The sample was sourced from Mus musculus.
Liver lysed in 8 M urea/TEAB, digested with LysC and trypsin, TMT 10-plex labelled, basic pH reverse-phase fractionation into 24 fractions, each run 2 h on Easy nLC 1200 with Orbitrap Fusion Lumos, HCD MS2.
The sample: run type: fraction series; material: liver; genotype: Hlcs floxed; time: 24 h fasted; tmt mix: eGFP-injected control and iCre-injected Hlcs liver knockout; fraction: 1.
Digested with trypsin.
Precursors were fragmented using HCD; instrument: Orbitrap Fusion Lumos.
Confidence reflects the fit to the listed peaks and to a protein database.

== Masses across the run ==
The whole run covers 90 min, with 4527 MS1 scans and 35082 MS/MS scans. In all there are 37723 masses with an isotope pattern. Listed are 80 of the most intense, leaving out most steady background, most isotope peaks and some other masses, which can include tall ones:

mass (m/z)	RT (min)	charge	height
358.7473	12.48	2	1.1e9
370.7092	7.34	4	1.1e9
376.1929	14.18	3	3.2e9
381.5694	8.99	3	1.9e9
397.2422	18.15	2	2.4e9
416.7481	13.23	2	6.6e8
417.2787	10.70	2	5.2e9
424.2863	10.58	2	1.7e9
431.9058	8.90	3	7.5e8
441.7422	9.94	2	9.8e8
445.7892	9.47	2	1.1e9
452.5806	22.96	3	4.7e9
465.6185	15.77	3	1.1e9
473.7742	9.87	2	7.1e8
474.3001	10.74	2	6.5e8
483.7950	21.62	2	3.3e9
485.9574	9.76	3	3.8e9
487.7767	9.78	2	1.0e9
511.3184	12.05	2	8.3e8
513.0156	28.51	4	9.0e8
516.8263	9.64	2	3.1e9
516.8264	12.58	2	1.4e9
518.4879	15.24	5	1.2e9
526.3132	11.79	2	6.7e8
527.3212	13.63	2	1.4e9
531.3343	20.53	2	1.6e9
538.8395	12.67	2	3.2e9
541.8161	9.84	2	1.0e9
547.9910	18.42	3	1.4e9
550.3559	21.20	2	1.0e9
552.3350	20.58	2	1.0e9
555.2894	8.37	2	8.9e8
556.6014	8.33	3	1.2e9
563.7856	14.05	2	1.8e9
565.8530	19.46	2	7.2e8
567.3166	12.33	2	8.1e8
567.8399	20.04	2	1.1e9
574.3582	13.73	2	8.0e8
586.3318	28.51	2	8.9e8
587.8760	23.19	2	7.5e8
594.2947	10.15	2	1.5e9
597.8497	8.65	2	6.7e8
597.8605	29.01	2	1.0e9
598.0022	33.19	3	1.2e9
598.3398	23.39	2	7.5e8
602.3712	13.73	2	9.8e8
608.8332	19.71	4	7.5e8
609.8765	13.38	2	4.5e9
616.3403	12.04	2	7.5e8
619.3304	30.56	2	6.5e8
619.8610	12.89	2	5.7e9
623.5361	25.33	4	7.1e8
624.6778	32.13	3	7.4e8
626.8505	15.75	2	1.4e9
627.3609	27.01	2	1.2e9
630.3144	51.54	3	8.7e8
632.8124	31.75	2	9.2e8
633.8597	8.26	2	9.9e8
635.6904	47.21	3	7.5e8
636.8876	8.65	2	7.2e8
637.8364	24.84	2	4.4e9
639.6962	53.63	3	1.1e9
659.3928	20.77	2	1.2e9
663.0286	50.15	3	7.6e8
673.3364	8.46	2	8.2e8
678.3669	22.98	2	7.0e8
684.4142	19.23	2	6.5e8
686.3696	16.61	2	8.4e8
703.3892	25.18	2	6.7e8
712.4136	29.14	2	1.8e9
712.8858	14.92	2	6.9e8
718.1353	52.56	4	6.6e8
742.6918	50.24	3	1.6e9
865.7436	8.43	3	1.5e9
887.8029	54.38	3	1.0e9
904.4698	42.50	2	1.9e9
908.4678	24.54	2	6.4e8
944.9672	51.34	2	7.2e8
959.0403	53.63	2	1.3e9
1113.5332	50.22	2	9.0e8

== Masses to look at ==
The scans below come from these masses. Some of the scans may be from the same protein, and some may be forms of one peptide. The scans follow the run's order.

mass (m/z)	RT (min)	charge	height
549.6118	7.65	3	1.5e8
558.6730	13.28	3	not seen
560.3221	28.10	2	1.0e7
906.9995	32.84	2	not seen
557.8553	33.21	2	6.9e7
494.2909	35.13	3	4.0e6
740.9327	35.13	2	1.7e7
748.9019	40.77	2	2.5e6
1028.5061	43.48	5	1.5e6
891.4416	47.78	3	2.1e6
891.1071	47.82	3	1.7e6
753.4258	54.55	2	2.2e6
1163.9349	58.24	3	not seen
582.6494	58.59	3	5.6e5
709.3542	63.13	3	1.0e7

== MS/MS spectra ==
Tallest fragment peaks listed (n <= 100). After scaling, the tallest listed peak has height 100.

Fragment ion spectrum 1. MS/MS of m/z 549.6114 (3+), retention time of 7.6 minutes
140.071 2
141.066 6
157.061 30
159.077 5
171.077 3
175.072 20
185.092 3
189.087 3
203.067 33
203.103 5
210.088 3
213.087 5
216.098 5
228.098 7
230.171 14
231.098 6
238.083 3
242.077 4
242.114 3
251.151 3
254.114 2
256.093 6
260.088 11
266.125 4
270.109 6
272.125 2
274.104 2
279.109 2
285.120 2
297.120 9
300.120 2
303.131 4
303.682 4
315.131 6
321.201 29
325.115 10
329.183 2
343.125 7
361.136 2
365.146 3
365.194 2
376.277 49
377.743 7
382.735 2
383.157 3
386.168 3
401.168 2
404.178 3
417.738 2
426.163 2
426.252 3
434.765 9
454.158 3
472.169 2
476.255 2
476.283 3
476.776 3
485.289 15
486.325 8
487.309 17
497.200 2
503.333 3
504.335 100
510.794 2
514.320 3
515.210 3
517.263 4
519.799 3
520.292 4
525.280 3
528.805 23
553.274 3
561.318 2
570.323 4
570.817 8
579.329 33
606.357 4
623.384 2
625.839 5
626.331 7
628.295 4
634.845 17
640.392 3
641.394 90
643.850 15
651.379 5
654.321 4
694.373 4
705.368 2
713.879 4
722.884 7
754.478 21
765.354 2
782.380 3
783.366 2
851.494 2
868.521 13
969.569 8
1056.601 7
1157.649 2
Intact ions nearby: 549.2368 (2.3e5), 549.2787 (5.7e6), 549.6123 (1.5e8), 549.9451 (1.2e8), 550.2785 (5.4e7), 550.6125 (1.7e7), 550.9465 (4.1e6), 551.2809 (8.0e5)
Proposed peptides:
1. SDGTETSTNLHQK[TMT6plex] | 0.99
Source protein: Prolyl endopeptidase (Prep, Q9QUR6)
Fragment matches: int(GT-H2O) = 141.066; int(GT) = 159.077; int(TS-H2O) = 171.077; a2 = 175.072; int(TS) = 189.087; b2 = 203.067; int(TE-CO) = 203.103; int(TE-H2O) = 213.087; int(TN) = 216.098; tag ion = 230.171; int(TE) = 231.098; b3-H2O = 242.077; int(LH) = 251.151; int(DGT-H2O) = 256.093; b3 = 260.088; int(HQ) = 266.125; int(DGT) = 274.104; int(STN-H2O) = 285.120; int(STN) = 303.131; y3^2 = 321.201; int(TNL) = 329.183; b4-H2O = 343.125; b4 = 361.136; int(NLH) = 365.194; y1 = 376.277; y4^2 = 377.743; int(TSTN) = 404.178; y5-NH3^2 = 426.252; y5^2 = 434.765; b5-H2O = 472.169; y6-H2O^2 = 476.283; y6-NH3^2 = 476.776; y6^2 = 485.289; y2-H2O = 486.325; y2-NH3 = 487.309; y2 = 504.335; y7-H2O^2 = 519.799; y7-NH3^2 = 520.292; y7^2 = 528.805; y8-H2O^2 = 570.323; y8-NH3^2 = 570.817; y8^2 = 579.329; y3-H2O = 623.384; y9-H2O^2 = 634.845; y3 = 641.394; y9^2 = 643.850; y10^2 = 694.373; y11-H2O^2 = 713.879; y11^2 = 722.884; y4 = 754.478; y5-NH3 = 851.494; y5 = 868.521; y6 = 969.569; y7 = 1056.601; y8 = 1157.649

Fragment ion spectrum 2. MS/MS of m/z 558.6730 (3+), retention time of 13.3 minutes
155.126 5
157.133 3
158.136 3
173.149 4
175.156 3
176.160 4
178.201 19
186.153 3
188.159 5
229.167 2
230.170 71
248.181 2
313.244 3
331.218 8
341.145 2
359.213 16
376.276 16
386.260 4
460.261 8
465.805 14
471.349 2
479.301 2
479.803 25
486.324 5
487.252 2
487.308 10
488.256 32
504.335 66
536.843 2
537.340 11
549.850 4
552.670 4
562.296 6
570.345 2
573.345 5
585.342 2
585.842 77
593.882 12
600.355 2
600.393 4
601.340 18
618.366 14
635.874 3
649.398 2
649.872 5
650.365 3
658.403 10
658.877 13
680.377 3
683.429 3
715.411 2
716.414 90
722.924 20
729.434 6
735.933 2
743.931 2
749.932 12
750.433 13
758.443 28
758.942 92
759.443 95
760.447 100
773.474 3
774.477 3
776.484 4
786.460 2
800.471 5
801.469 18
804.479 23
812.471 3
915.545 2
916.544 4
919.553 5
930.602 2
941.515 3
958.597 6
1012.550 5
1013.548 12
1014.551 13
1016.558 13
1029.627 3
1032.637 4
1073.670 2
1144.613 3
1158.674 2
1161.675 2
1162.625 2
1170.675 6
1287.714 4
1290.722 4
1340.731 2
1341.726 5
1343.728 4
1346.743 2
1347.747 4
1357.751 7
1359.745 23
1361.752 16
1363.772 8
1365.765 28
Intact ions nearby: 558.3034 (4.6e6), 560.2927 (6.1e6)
Proposed peptides:
1. [TMT6plex]-EELK[TMT6plex]PDQK[TMT6plex] | 0.99
Source protein: Signal recognition particle subunit SRP68 (Srp68, Q8BMA6)
Fragment matches: tag ion = 230.170; a1 = 331.218; int(PDQ) = 341.145; b1 = 359.213; y1 = 376.276; a2 = 460.261; b4^2 = 479.803; y2-H2O = 486.324; y2-NH3 = 487.308; b2 = 488.256; y2 = 504.335; y5^2 = 537.340; p-H2O^3 = 552.670; int(K[TMT6plex]PD) = 570.345; a3 = 573.345; b6^2 = 585.842; y6^2 = 593.882; int(ELK[TMT6plex]) = 600.393; b3 = 601.340; y7-H2O^2 = 649.398; b7^2 = 649.872; y7^2 = 658.403; int(LK[TMT6plex]PD) = 683.429; y4 = 716.414; a4 = 930.602; b4 = 958.597; y5 = 1073.670; b6 = 1170.675

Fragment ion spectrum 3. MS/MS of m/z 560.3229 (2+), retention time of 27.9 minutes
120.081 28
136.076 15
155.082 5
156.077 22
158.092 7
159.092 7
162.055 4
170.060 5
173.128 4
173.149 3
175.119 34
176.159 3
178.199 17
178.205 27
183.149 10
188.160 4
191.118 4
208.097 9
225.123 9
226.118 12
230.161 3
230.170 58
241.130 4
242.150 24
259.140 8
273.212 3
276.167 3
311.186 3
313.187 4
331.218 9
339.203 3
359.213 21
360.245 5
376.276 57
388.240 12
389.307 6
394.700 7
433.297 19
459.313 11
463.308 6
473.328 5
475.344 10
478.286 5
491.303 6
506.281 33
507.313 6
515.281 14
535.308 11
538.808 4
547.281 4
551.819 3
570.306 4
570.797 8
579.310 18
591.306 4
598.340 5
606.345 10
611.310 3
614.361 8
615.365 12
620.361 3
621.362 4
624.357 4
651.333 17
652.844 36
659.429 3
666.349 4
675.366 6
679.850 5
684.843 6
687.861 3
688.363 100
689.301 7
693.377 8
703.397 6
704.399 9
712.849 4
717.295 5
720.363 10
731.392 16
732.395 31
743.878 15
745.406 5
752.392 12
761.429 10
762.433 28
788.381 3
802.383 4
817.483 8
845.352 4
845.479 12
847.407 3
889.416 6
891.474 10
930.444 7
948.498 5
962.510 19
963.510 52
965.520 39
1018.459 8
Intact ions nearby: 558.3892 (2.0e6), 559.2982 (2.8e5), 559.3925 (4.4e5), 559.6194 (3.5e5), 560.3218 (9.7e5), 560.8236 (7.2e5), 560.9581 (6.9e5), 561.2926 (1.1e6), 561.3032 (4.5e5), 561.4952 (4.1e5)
Proposed peptides:
1. [TMT6plex]-EFPQLTR | 0.65
2. other | 0.35
Source protein: NADH dehydrogenase [ubiquinone] 1 beta subcomplex subunit 2, mitochondrial (Ndufb2, Q9CPU2), if the peptide is right
Fragment matches: immonium F = 120.081; y1-NH3 = 158.092; y1 = 175.119; tag ion = 230.170; y2-NH3 = 259.140; y2 = 276.167; a1 = 331.218; b1 = 359.213; a2 = 478.286; b2 = 506.281; y5 = 614.361; a4 = 703.397; b4 = 731.392; y6 = 761.429

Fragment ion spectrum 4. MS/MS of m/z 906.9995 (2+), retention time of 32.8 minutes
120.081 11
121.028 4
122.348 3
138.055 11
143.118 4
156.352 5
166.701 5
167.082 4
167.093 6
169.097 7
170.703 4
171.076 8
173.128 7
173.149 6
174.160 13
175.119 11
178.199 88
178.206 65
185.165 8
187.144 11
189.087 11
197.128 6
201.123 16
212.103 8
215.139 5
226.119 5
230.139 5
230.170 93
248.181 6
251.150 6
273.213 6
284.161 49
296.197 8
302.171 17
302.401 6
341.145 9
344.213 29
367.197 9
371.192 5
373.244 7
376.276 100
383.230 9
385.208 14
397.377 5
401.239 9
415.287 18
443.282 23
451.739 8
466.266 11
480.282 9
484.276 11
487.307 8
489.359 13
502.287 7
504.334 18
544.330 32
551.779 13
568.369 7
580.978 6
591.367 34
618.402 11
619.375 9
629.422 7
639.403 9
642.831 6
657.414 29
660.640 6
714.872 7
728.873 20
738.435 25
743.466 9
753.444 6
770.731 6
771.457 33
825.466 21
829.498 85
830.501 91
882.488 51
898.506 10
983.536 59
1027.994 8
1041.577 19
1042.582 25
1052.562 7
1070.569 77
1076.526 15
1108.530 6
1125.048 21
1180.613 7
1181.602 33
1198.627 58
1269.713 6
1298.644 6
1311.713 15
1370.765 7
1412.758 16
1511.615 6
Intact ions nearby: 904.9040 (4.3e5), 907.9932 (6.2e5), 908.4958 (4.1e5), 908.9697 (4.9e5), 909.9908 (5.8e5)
Proposed peptides:
1. TSLVTIQSTGSFSQK[TMT6plex] | 0.99
Source protein: Murinoglobulin-2 (Mug2, P28666)
Fragment matches: immonium F = 120.081; b2-H2O = 171.076; b2 = 189.087; tag ion = 230.170; b3-H2O = 284.161; b3 = 302.171; a4 = 373.244; y1 = 376.276; b4-H2O = 383.230; b4 = 401.239; b5-H2O = 484.276; y2-NH3 = 487.307; b5 = 502.287; y2 = 504.334; y3 = 591.367; y4 = 738.435; y5 = 825.466; y6 = 882.488; y7 = 983.536; y8-H2O = 1052.562; y8 = 1070.569; y9-H2O = 1180.613; y9-NH3 = 1181.602; y9 = 1198.627; y10 = 1311.713; y11 = 1412.758

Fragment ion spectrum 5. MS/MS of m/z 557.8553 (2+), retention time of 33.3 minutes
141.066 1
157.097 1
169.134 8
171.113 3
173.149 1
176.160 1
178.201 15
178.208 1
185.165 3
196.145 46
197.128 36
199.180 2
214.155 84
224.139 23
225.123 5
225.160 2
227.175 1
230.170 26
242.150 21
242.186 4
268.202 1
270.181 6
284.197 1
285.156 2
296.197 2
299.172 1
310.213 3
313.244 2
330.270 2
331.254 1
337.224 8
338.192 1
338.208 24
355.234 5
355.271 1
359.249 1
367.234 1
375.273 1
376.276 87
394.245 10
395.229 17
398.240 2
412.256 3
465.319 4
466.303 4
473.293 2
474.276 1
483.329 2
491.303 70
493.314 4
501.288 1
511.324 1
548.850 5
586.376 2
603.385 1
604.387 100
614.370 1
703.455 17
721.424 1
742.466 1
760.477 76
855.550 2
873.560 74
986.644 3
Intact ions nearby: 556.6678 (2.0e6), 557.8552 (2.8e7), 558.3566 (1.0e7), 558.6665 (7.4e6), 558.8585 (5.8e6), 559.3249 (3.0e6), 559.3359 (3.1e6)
Proposed peptides:
1. QILGVIDK[TMT6plex] | 0.99
Source protein: Caprin-1 (Caprin1, Q60865)
Fragment matches: int(GV) = 157.097; int(LG) = 171.113; int(IL-CO) = 199.180; a2 = 214.155; b2-H2O = 224.139; b2-NH3 = 225.123; int(IL) = 227.175; tag ion = 230.170; b2 = 242.150; int(LGV) = 270.181; int(ILG) = 284.197; b3-H2O = 337.224; b3-NH3 = 338.208; b3 = 355.234; y1-NH3 = 359.249; y1 = 376.276; b4-H2O = 394.245; b4-NH3 = 395.229; b4 = 412.256; y2-H2O = 473.293; y2-NH3 = 474.276; a5 = 483.329; y2 = 491.303; b5-H2O = 493.314; b5 = 511.324; p-H2O^2 = 548.850; y3-H2O = 586.376; y3 = 604.387; y4 = 703.455; b7-H2O = 721.424; y5-H2O = 742.466; y5 = 760.477; y6-H2O = 855.550; y6 = 873.560; y7 = 986.644

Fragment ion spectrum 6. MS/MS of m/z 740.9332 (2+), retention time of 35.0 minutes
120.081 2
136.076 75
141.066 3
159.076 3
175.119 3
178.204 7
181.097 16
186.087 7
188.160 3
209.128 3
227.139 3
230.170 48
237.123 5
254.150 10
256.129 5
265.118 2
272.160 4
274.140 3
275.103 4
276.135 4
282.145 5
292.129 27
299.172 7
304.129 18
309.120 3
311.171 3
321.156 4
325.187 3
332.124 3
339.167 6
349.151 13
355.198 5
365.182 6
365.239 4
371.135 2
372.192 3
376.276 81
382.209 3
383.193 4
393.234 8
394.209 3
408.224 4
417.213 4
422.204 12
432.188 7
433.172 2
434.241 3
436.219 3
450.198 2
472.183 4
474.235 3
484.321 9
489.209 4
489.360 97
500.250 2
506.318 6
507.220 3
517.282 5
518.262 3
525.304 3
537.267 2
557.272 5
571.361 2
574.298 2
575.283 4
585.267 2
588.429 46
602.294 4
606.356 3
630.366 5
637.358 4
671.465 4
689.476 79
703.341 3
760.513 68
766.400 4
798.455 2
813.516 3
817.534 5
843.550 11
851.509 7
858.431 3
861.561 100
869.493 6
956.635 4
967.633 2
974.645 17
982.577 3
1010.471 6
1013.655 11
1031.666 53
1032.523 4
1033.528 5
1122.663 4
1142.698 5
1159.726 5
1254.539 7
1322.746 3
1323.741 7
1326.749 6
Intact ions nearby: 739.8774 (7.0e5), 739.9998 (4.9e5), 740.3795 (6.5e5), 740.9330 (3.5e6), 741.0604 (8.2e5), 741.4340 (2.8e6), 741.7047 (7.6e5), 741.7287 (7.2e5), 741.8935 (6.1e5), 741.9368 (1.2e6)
Proposed peptides:
1. GTYQGLTATVLK[TMT6plex] | 0.99
Source protein: Tricarboxylate transport protein, mitochondrial (Slc25a1, Q8JZU2)
Fragment matches: immonium Y = 136.076; b2-H2O = 141.066; b2 = 159.076; int(QG) = 186.087; tag ion = 230.170; int(TY-CO) = 237.123; int(GLT-H2O) = 254.150; int(TAT-H2O) = 256.129; int(TY) = 265.118; int(GLT) = 272.160; int(TAT) = 274.140; int(YQ) = 292.129; int(QGL) = 299.172; b3-H2O = 304.129; int(YQG) = 349.151; y1 = 376.276; a4 = 422.204; b4-H2O = 432.188; b4-NH3 = 433.172; b4 = 450.198; b5-H2O = 489.209; y2 = 489.360; b5 = 507.220; y9-H2O^2 = 571.361; y3 = 588.429; b6-H2O = 602.294; y4-H2O = 671.465; y4 = 689.476; b7-H2O = 703.341; y5 = 760.513; y6-H2O = 843.550; y6 = 861.561; y7-H2O = 956.635; y7 = 974.645; y8-H2O = 1013.655; y8 = 1031.666; y9-NH3 = 1142.698; y9 = 1159.726

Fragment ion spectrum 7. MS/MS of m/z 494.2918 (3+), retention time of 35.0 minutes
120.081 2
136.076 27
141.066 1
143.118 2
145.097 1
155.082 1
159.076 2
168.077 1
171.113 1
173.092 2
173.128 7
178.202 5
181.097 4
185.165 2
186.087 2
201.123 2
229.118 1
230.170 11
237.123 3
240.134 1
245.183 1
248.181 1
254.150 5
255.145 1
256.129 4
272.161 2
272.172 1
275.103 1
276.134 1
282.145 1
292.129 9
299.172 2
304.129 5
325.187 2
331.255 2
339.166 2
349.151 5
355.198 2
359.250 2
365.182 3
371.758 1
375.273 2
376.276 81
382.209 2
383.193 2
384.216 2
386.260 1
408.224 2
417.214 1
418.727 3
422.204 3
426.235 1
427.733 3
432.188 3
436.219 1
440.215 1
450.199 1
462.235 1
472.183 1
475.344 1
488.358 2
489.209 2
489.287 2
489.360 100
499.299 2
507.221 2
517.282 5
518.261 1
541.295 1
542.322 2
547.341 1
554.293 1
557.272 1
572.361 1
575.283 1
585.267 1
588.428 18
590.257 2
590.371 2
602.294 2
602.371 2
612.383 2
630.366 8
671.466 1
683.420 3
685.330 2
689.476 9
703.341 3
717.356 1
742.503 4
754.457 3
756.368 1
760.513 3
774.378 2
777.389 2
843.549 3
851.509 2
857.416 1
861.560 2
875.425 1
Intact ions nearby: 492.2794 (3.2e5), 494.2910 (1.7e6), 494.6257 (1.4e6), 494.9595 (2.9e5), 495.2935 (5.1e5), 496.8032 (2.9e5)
Same neutral mass as scan 6, at another charge and at about the same time. The peaks in common include scan 6's b4, b5, y1, y2, y3, y4, y5 and y6.
Proposed peptides:
1. GTYQGLTATVLK[TMT6plex] | 0.99
Source protein: Tricarboxylate transport protein, mitochondrial (Slc25a1, Q8JZU2)
Fragment matches: immonium Y = 136.076; b2-H2O = 141.066; int(GL-CO) = 143.118; int(TA-CO) = 145.097; int(TA-H2O) = 155.082; b2 = 159.076; int(GL) = 171.113; int(TA) = 173.092; int(TV-CO) = 173.128; int(QG) = 186.087; int(TV) = 201.123; tag ion = 230.170; y2^2 = 245.183; int(GLT-H2O) = 254.150; int(GLT) = 272.161; int(YQ) = 292.129; int(QGL) = 299.172; b3-H2O = 304.129; int(YQG) = 349.151; y1-NH3 = 359.250; y5-H2O^2 = 371.758; y1 = 376.276; a4 = 422.204; b4-H2O = 432.188; b4 = 450.199; int(YQGL) = 462.235; b5-H2O = 489.209; y2 = 489.360; b5 = 507.221; y3 = 588.428; b6-H2O = 602.294; y4-H2O = 671.466; y4 = 689.476; b7-H2O = 703.341; y5-H2O = 742.503; y5 = 760.513; b8-H2O = 774.378; y6-H2O = 843.549; y6 = 861.560; b9-H2O = 875.425

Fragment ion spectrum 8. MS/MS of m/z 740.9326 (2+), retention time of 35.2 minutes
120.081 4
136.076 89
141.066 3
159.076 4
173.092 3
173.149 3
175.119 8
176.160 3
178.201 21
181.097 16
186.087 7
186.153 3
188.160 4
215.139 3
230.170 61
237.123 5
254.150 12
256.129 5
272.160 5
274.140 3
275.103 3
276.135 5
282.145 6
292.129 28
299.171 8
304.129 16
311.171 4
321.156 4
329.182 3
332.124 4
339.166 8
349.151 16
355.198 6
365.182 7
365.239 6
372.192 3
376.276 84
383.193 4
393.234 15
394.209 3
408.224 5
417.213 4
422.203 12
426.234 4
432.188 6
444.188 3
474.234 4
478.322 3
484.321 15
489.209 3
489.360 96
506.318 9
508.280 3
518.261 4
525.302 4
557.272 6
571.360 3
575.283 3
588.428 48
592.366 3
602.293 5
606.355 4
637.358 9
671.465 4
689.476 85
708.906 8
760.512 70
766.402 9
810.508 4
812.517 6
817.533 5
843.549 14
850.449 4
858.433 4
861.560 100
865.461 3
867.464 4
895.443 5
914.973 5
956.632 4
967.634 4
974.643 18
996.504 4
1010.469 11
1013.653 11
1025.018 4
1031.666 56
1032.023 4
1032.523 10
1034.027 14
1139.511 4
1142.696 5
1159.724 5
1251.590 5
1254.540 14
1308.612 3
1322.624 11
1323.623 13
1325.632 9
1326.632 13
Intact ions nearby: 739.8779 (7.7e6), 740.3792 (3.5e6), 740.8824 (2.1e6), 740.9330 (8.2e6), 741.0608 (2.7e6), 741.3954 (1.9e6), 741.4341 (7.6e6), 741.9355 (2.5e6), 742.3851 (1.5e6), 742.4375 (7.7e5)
The same precursor as scan 6 and at about the same time. Shared peaks include that scan's y2, y3, y4, y5, y6, y7, y8 and y9.
Proposed peptides:
1. GTYQGLTATVLK[TMT6plex] | 0.99
Source protein: Tricarboxylate transport protein, mitochondrial (Slc25a1, Q8JZU2)
Fragment matches: immonium Y = 136.076; b2-H2O = 141.066; b2 = 159.076; int(TA) = 173.092; int(QG) = 186.087; int(LT) = 215.139; tag ion = 230.170; int(GLT-H2O) = 254.150; int(TAT-H2O) = 256.129; int(GLT) = 272.160; int(TAT) = 274.140; int(YQ) = 292.129; int(QGL) = 299.171; b3-H2O = 304.129; int(YQG) = 349.151; y1 = 376.276; b4-H2O = 432.188; b5-H2O = 489.209; y2 = 489.360; y9-H2O^2 = 571.360; y3 = 588.428; b6-H2O = 602.293; y4-H2O = 671.465; y4 = 689.476; y5 = 760.512; y6-H2O = 843.549; y6 = 861.560; y7-H2O = 956.632; y7 = 974.643; y8-H2O = 1013.653; y8 = 1031.666; y9-NH3 = 1142.696; y9 = 1159.724

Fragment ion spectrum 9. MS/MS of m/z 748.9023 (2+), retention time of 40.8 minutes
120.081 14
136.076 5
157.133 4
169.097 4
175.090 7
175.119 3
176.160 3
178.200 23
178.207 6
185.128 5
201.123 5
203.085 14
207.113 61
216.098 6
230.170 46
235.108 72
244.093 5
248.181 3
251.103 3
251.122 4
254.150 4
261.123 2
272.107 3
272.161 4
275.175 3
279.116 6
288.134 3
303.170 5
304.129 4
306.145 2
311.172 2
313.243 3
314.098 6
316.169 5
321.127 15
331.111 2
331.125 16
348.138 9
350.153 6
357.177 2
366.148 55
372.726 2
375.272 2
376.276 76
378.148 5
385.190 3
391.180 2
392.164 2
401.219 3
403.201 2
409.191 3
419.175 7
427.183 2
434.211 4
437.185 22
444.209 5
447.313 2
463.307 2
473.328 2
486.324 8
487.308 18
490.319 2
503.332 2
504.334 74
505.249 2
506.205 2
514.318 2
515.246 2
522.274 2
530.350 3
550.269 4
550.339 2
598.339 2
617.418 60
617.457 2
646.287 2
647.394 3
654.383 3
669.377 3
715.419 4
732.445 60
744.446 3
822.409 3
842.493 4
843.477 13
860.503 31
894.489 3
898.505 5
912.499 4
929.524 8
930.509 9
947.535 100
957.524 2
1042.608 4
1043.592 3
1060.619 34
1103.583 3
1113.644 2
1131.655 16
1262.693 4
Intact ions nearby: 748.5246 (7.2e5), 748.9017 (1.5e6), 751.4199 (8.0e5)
Proposed peptides:
1. SFMALSQDIQK[TMT6plex] | 0.99
Source protein: Caprin-1 (Caprin1, Q60865)
Fragment matches: immonium F = 120.081; int(AL-CO) = 157.133; int(MA-CO) = 175.090; int(AL) = 185.128; int(LS) = 201.123; int(MA) = 203.085; a2 = 207.113; int(SQ) = 216.098; tag ion = 230.170; b2 = 235.108; int(QD) = 244.093; int(FM-CO) = 251.122; int(ALS-H2O) = 254.150; int(ALS) = 272.161; int(FM) = 279.116; int(MAL) = 316.169; int(SQD) = 331.125; b3-H2O = 348.138; int(FMA) = 350.153; int(QDI) = 357.177; b3 = 366.148; y1 = 376.276; int(MALS) = 403.201; a4 = 409.191; b4-H2O = 419.175; b4 = 437.185; int(LSQD) = 444.209; y2-H2O = 486.324; y2-NH3 = 487.308; y2 = 504.334; a5 = 522.274; b5 = 550.269; y3 = 617.418; y4-NH3 = 715.419; y4 = 732.445; y5-H2O = 842.493; y5-NH3 = 843.477; y5 = 860.503; y6-H2O = 929.524; y6-NH3 = 930.509; y6 = 947.535; y7-H2O = 1042.608; y7-NH3 = 1043.592; y7 = 1060.619; y8-H2O = 1113.644; y8 = 1131.655; y9 = 1262.693

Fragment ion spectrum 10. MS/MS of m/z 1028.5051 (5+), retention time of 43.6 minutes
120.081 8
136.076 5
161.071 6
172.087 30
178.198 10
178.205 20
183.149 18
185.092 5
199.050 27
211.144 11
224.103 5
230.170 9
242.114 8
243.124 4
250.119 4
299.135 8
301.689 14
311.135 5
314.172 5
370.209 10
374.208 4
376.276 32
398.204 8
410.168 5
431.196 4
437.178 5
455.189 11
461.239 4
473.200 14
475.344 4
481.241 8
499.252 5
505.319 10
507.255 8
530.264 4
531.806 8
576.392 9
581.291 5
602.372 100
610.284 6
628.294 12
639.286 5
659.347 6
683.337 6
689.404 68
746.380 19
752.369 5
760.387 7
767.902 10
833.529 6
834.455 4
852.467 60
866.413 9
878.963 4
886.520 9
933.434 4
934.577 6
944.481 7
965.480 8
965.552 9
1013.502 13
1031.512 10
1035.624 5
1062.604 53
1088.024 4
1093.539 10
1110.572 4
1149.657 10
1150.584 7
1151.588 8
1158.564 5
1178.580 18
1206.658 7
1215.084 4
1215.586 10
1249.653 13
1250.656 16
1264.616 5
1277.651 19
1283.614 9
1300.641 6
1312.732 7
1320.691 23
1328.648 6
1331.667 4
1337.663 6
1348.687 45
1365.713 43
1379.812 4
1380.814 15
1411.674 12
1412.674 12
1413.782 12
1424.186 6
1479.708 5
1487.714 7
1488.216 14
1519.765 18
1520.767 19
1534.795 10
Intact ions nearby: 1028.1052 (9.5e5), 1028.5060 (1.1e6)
Proposed peptides: no reliable match

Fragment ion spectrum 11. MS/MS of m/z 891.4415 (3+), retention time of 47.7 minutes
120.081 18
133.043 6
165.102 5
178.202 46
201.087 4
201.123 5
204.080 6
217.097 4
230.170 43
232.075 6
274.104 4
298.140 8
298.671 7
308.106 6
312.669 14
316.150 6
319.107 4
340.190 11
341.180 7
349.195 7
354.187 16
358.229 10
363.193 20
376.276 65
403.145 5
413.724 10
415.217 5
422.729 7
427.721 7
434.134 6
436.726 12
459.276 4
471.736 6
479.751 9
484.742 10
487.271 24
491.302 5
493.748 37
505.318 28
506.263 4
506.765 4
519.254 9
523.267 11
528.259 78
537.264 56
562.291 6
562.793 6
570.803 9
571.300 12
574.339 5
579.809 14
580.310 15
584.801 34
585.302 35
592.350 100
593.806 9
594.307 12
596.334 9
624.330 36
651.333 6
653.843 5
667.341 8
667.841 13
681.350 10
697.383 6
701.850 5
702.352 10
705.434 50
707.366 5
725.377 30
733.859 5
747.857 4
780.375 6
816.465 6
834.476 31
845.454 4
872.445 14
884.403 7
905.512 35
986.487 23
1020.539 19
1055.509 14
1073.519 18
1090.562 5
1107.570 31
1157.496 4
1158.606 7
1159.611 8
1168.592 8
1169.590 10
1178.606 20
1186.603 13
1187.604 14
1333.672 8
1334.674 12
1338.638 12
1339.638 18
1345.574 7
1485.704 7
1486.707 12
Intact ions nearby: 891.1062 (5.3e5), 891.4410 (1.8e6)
Proposed peptides:
1. [TMT6plex]-QEHTFNSLFC[Carbamidomethyl]ASDAEISEK[TMT6plex] isolated at M+1 | 0.99
Source protein: Murinoglobulin-2 (Mug2, P28666)
Fragment matches: immonium F = 120.081; immonium C(cam) = 133.043; int(AE) = 201.087; int(SL) = 201.123; int(C[Carbamidomethyl]A-CO) = 204.080; tag ion = 230.170; int(C[Carbamidomethyl]A) = 232.075; int(ASD) = 274.104; int(FC[Carbamidomethyl]) = 308.106; b3^2 = 312.669; int(C[Carbamidomethyl]AS) = 319.107; b4-H2O^2 = 354.187; b1 = 358.229; b4^2 = 363.193; y1 = 376.276; int(SDAE) = 403.145; b5-H2O^2 = 427.721; int(C[Carbamidomethyl]ASD) = 434.134; b5^2 = 436.726; a2 = 459.276; b6-H2O^2 = 484.742; b2 = 487.271; b6^2 = 493.748; y2 = 505.318; b7-H2O^2 = 528.259; b7^2 = 537.264; y3-H2O = 574.339; b8-H2O^2 = 584.801; b8-H2O^2 iso1 = 585.302; y3 = 592.350; b8^2 = 593.806; b8^2 iso1 = 594.307; a3 = 596.334; b3 = 624.330; b9^2 = 667.341; b9^2 iso1 = 667.841; a4 = 697.383; y4 = 705.434; b4-H2O = 707.366; b4 = 725.377; y5-H2O = 816.465; y5 = 834.476; b5 = 872.445; y6 = 905.512; b6 = 986.487; y7 = 1020.539; b7-H2O = 1055.509; b7 = 1073.519; y8 = 1107.570; a8 = 1158.606; a8 iso1 = 1159.611; b8-H2O = 1168.592; b8-H2O iso1 = 1169.590; y9 = 1178.606; b8 = 1186.603; b8 iso1 = 1187.604; b9 = 1333.672; b9 iso1 = 1334.674; y10 = 1338.638; y10 iso1 = 1339.638; y11 = 1485.704; y11 iso1 = 1486.707

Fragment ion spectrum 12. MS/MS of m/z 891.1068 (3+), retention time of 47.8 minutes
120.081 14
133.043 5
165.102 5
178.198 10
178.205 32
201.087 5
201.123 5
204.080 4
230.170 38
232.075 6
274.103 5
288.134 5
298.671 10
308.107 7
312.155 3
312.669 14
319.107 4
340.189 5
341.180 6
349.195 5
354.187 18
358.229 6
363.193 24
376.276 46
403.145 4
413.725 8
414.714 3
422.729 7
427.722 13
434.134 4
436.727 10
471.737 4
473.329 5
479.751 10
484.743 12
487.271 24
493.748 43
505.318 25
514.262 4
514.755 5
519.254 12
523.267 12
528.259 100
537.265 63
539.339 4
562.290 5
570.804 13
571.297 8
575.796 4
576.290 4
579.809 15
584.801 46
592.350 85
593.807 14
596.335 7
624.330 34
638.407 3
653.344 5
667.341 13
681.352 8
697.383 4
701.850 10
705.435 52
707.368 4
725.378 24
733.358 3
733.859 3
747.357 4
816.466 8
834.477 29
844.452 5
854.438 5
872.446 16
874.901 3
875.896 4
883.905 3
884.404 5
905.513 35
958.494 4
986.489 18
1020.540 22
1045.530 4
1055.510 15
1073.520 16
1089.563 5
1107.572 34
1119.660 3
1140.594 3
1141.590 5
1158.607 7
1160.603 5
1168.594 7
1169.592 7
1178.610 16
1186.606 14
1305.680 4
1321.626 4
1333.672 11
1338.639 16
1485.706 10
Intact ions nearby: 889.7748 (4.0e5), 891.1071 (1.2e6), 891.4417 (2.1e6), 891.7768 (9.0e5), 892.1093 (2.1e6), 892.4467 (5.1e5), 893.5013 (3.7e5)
Proposed peptides:
1. [TMT6plex]-QEHTFNSLFC[Carbamidomethyl]ASDAEISEK[TMT6plex] | 0.99
Source protein: Murinoglobulin-2 (Mug2, P28666)
Fragment matches: immonium F = 120.081; immonium C(cam) = 133.043; int(AE) = 201.087; int(SL) = 201.123; int(C[Carbamidomethyl]A-CO) = 204.080; tag ion = 230.170; int(C[Carbamidomethyl]A) = 232.075; int(ASD) = 274.103; int(FC[Carbamidomethyl]) = 308.107; b3^2 = 312.669; int(C[Carbamidomethyl]AS) = 319.107; b4-H2O^2 = 354.187; b1 = 358.229; b4^2 = 363.193; y1 = 376.276; int(SDAE) = 403.145; b5-H2O^2 = 427.722; int(C[Carbamidomethyl]ASD) = 434.134; b5^2 = 436.727; b6-H2O^2 = 484.743; b2 = 487.271; b6^2 = 493.748; y2 = 505.318; b7-H2O^2 = 528.259; b7^2 = 537.265; b8-H2O^2 = 584.801; y3 = 592.350; b8^2 = 593.807; a3 = 596.335; b3 = 624.330; b9^2 = 667.341; a4 = 697.383; y4 = 705.435; b4-H2O = 707.368; b4 = 725.378; b10^2 = 747.357; y5-H2O = 816.466; y5 = 834.477; a5 = 844.452; b5-H2O = 854.438; b5 = 872.446; b13-H2O^2 = 874.901; b13^2 = 883.905; b13^2 iso1 = 884.404; y6 = 905.513; a6 = 958.494; b6 = 986.489; y7 = 1020.540; a7 = 1045.530; b7-H2O = 1055.510; b7 = 1073.520; y8-H2O = 1089.563; y8 = 1107.572; a8 = 1158.607; y9-H2O = 1160.603; b8-H2O = 1168.594; b8-H2O iso1 = 1169.592; y9 = 1178.610; b8 = 1186.606; a9 = 1305.680; y10-NH3 = 1321.626; b9 = 1333.672; y10 = 1338.639; y11 = 1485.706

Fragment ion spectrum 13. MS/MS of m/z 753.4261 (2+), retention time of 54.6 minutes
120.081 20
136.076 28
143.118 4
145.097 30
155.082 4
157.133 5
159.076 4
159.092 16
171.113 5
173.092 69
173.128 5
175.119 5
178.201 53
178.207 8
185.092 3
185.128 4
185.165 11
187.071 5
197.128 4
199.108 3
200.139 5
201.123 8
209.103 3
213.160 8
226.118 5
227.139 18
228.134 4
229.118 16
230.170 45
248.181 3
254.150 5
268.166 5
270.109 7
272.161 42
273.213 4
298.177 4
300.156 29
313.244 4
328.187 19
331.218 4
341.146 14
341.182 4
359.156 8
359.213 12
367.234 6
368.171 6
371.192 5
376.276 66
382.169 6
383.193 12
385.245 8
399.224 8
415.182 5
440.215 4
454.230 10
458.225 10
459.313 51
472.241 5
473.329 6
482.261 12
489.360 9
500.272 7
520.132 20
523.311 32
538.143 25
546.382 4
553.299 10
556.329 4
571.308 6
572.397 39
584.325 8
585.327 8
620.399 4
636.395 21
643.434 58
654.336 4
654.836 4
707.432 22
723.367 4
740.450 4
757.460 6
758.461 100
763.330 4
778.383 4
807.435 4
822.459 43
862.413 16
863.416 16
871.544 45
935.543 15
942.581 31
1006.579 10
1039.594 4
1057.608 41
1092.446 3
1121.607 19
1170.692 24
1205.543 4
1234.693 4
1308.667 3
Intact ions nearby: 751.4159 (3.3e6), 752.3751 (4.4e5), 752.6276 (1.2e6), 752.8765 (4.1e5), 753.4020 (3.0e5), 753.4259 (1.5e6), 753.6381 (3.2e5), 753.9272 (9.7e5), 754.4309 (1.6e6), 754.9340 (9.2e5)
Proposed peptides:
1. TAVLDAIDALM[Oxidation]K[TMT6plex] | 0.99
Source protein: Ran GTPase-activating protein 1 (Rangap1, P46061)
Fragment matches: a2 = 145.097; b2-H2O = 155.082; b2 = 173.092; tag ion = 230.170; b3-H2O = 254.150; b3 = 272.161; int(LDA) = 300.156; int(VLD) = 328.187; b4-H2O = 367.234; int(AIDA) = 371.192; y1 = 376.276; b4 = 385.245; int(AVLD) = 399.224; int(DAID) = 415.182; y2-CH4SO = 459.313; b5-H2O = 482.261; b5 = 500.272; y2 = 523.311; b6-H2O = 553.299; b6 = 571.308; y3-CH4SO = 572.397; y3 = 636.395; y4-CH4SO = 643.434; y4 = 707.432; y5-CH4SO = 758.461; y5 = 822.459; y6-CH4SO = 871.544; y6 = 935.543; y7-CH4SO = 942.581; y7 = 1006.579; y8-CH4SO = 1057.608; y8 = 1121.607; y9-CH4SO = 1170.692; y9 = 1234.693

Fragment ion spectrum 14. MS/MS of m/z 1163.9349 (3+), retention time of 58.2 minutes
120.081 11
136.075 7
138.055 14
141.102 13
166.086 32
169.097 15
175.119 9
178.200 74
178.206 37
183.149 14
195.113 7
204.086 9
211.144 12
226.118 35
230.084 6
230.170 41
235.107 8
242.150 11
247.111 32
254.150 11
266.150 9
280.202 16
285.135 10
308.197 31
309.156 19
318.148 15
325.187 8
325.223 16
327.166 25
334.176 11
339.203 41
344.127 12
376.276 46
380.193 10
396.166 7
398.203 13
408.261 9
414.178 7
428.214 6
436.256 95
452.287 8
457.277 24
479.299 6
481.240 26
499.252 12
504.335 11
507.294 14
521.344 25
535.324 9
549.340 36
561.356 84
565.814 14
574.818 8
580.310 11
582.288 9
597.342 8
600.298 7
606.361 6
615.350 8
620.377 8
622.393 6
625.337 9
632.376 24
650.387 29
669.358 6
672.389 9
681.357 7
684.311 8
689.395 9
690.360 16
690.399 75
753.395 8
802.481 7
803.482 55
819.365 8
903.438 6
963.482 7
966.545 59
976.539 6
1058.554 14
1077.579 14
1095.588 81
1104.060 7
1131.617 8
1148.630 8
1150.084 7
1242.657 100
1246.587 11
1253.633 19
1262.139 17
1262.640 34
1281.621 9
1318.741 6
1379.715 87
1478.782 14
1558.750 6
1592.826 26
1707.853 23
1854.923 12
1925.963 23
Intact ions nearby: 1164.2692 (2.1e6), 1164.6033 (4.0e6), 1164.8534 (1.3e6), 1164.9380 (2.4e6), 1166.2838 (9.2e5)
Proposed peptides:
1. VM[Oxidation]APPLQITPQTATVAFDNVHFEYIEGQK[TMT6plex] | 0.99
Source protein: Iron-sulfur clusters transporter ABCB7, mitochondrial (Abcb7, Q61102)
Fragment matches: immonium F = 120.081; immonium Y = 136.075; int(AP-CO) = 141.102; int(AP) = 169.097; int(PL-CO) = 183.149; int(PP) = 195.113; int(PL) = 211.144; int(PQ) = 226.118; tag ion = 230.170; int(LQ) = 242.150; b2 = 247.111; b3-CH4SO = 254.150; int(APP) = 266.150; int(HF) = 285.135; int(PPL) = 308.197; int(TPQ-H2O) = 309.156; b3 = 318.148; int(TPQ) = 327.166; int(PLQ) = 339.203; y1 = 376.276; int(HFE-H2O) = 396.166; int(PQTA) = 398.203; int(HFE) = 414.178; int(TPQT) = 428.214; int(PPLQ) = 436.256; int(PLQI) = 452.287; int(PQTAT) = 499.252; y2 = 504.335; int(PPLQI) = 549.340; y3 = 561.356; a6 = 597.342; b6 = 625.337; int(PPLQIT) = 650.387; y4-H2O = 672.389; y9-H2O^2 = 681.357; b7-CH4SO = 689.395; y9^2 = 690.360; y4 = 690.399; b7 = 753.395; b8-CH4SO = 802.481; y5 = 803.482; y14^2 = 963.482; y6 = 966.545; y7-H2O = 1077.579; y7 = 1095.588; y8 = 1242.657; b23-H2O^2 = 1253.633; y20^2 = 1262.139; b23^2 = 1262.640; y9 = 1379.715; y10 = 1478.782; y11 = 1592.826; y12 = 1707.853; y13 = 1854.923; y14 = 1925.963

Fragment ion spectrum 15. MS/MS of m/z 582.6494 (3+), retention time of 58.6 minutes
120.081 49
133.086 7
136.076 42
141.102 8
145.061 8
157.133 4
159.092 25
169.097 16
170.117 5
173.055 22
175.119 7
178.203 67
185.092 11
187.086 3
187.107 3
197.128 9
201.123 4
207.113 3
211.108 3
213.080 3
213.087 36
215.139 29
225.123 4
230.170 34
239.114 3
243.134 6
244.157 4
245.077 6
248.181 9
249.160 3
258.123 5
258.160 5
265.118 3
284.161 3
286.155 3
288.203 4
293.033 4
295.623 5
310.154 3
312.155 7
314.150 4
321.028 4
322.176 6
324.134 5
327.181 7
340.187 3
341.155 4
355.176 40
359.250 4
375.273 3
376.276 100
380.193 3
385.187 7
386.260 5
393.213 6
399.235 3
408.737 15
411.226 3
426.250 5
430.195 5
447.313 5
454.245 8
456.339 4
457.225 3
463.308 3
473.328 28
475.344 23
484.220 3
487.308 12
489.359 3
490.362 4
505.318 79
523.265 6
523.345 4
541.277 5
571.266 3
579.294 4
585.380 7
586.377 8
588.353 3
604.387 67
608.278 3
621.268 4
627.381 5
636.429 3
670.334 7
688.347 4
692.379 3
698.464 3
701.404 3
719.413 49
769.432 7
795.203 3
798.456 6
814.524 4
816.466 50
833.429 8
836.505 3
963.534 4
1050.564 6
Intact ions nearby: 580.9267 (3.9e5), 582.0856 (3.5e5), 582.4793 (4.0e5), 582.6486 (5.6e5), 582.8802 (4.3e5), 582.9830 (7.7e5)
Proposed peptides:
1. ELPAWVSFPDVEK[TMT6plex] | 0.99
Source protein: Extended synaptotagmin-1 (Esyt1, Q3U7R1)
Fragment matches: immonium F = 120.081; int(PA-CO) = 141.102; immonium W = 159.092; int(PA) = 169.097; int(PD-CO) = 185.092; int(VS) = 187.107; int(PD) = 213.087; a2 = 215.139; b2-H2O = 225.123; tag ion = 230.170; b2 = 243.134; y2-H2O^2 = 244.157; int(AW) = 258.123; int(WV-CO) = 258.160; int(WV) = 286.155; int(PDV) = 312.155; b3-H2O = 322.176; b3 = 340.187; int(PAW) = 355.176; y1-NH3 = 359.250; y1 = 376.276; b4-H2O = 393.213; y5^2 = 408.737; b4 = 411.226; int(PAWV) = 454.245; y2-H2O = 487.308; y2 = 505.318; int(PAWVS) = 541.277; b5-H2O = 579.294; y3-H2O = 586.377; y3 = 604.387; int(PAWVSF) = 688.347; y4-H2O = 701.404; y4 = 719.413; y5-H2O = 798.456; y5 = 816.466; y6 = 963.534; y7 = 1050.564

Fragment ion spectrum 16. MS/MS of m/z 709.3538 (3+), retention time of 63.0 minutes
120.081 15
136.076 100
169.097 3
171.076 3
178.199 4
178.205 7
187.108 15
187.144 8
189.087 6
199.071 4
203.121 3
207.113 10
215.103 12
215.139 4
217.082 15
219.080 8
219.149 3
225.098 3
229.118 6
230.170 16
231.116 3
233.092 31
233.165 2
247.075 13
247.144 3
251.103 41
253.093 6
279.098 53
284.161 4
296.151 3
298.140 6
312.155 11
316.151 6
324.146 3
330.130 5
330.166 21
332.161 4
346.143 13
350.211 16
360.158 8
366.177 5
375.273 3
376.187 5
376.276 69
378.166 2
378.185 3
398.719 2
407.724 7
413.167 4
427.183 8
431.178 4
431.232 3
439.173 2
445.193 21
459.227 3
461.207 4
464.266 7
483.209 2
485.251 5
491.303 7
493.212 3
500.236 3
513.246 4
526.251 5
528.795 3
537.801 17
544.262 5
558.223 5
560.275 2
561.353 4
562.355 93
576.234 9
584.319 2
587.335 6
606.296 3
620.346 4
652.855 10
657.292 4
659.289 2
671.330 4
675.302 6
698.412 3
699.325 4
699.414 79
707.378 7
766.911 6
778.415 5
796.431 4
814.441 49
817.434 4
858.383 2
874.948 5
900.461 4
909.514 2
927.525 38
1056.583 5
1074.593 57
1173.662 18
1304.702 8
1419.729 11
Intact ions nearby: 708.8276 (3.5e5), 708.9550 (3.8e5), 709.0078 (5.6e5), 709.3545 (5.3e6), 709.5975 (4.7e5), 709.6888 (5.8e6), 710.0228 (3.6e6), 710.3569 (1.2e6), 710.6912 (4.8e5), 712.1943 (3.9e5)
Proposed peptides: no peptide assigned

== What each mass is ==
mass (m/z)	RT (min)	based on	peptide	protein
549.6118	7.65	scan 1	SDGTETSTNLHQK[TMT6plex]	Prep
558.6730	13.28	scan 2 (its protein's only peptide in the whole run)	[TMT6plex]-EELK[TMT6plex]PDQK[TMT6plex]	Srp68 (rests on one peptide)
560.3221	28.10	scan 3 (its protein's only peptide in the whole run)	[TMT6plex]-EFPQLTR (uncertain)	Ndufb2, if the peptide is right (rests on one peptide)
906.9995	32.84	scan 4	TSLVTIQSTGSFSQK[TMT6plex]	Mug2
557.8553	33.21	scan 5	QILGVIDK[TMT6plex]	Caprin1
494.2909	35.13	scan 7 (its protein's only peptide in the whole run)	GTYQGLTATVLK[TMT6plex]	Slc25a1 (rests on one peptide)
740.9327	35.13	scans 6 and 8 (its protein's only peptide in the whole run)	GTYQGLTATVLK[TMT6plex]	Slc25a1 (rests on one peptide)
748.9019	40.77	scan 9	SFMALSQDIQK[TMT6plex]	Caprin1
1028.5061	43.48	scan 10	unknown	-
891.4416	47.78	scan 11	[TMT6plex]-QEHTFNSLFC[Carbamidomethyl]ASDAEISEK[TMT6plex] isolated at M+1	Mug2
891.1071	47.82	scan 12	[TMT6plex]-QEHTFNSLFC[Carbamidomethyl]ASDAEISEK[TMT6plex]	Mug2
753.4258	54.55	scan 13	TAVLDAIDALM[Oxidation]K[TMT6plex]	Rangap1
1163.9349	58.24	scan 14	VM[Oxidation]APPLQITPQTATVAFDNVHFEYIEGQK[TMT6plex]	Abcb7
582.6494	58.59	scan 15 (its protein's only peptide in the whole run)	ELPAWVSFPDVEK[TMT6plex]	Esyt1 (rests on one peptide)
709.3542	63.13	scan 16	unknown	-

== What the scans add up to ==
- Scans 4, 11 and 12: 2 peptides of Murinoglobulin-2 (Mug2, P28666). These scans cover residues 914-932 and 1252-1266 of its 1451 residues.
- Scans 5 and 9: 2 peptides of Caprin-1 (Caprin1, Q60865). These scans cover residues 54-61 and 113-123 of its 707 residues.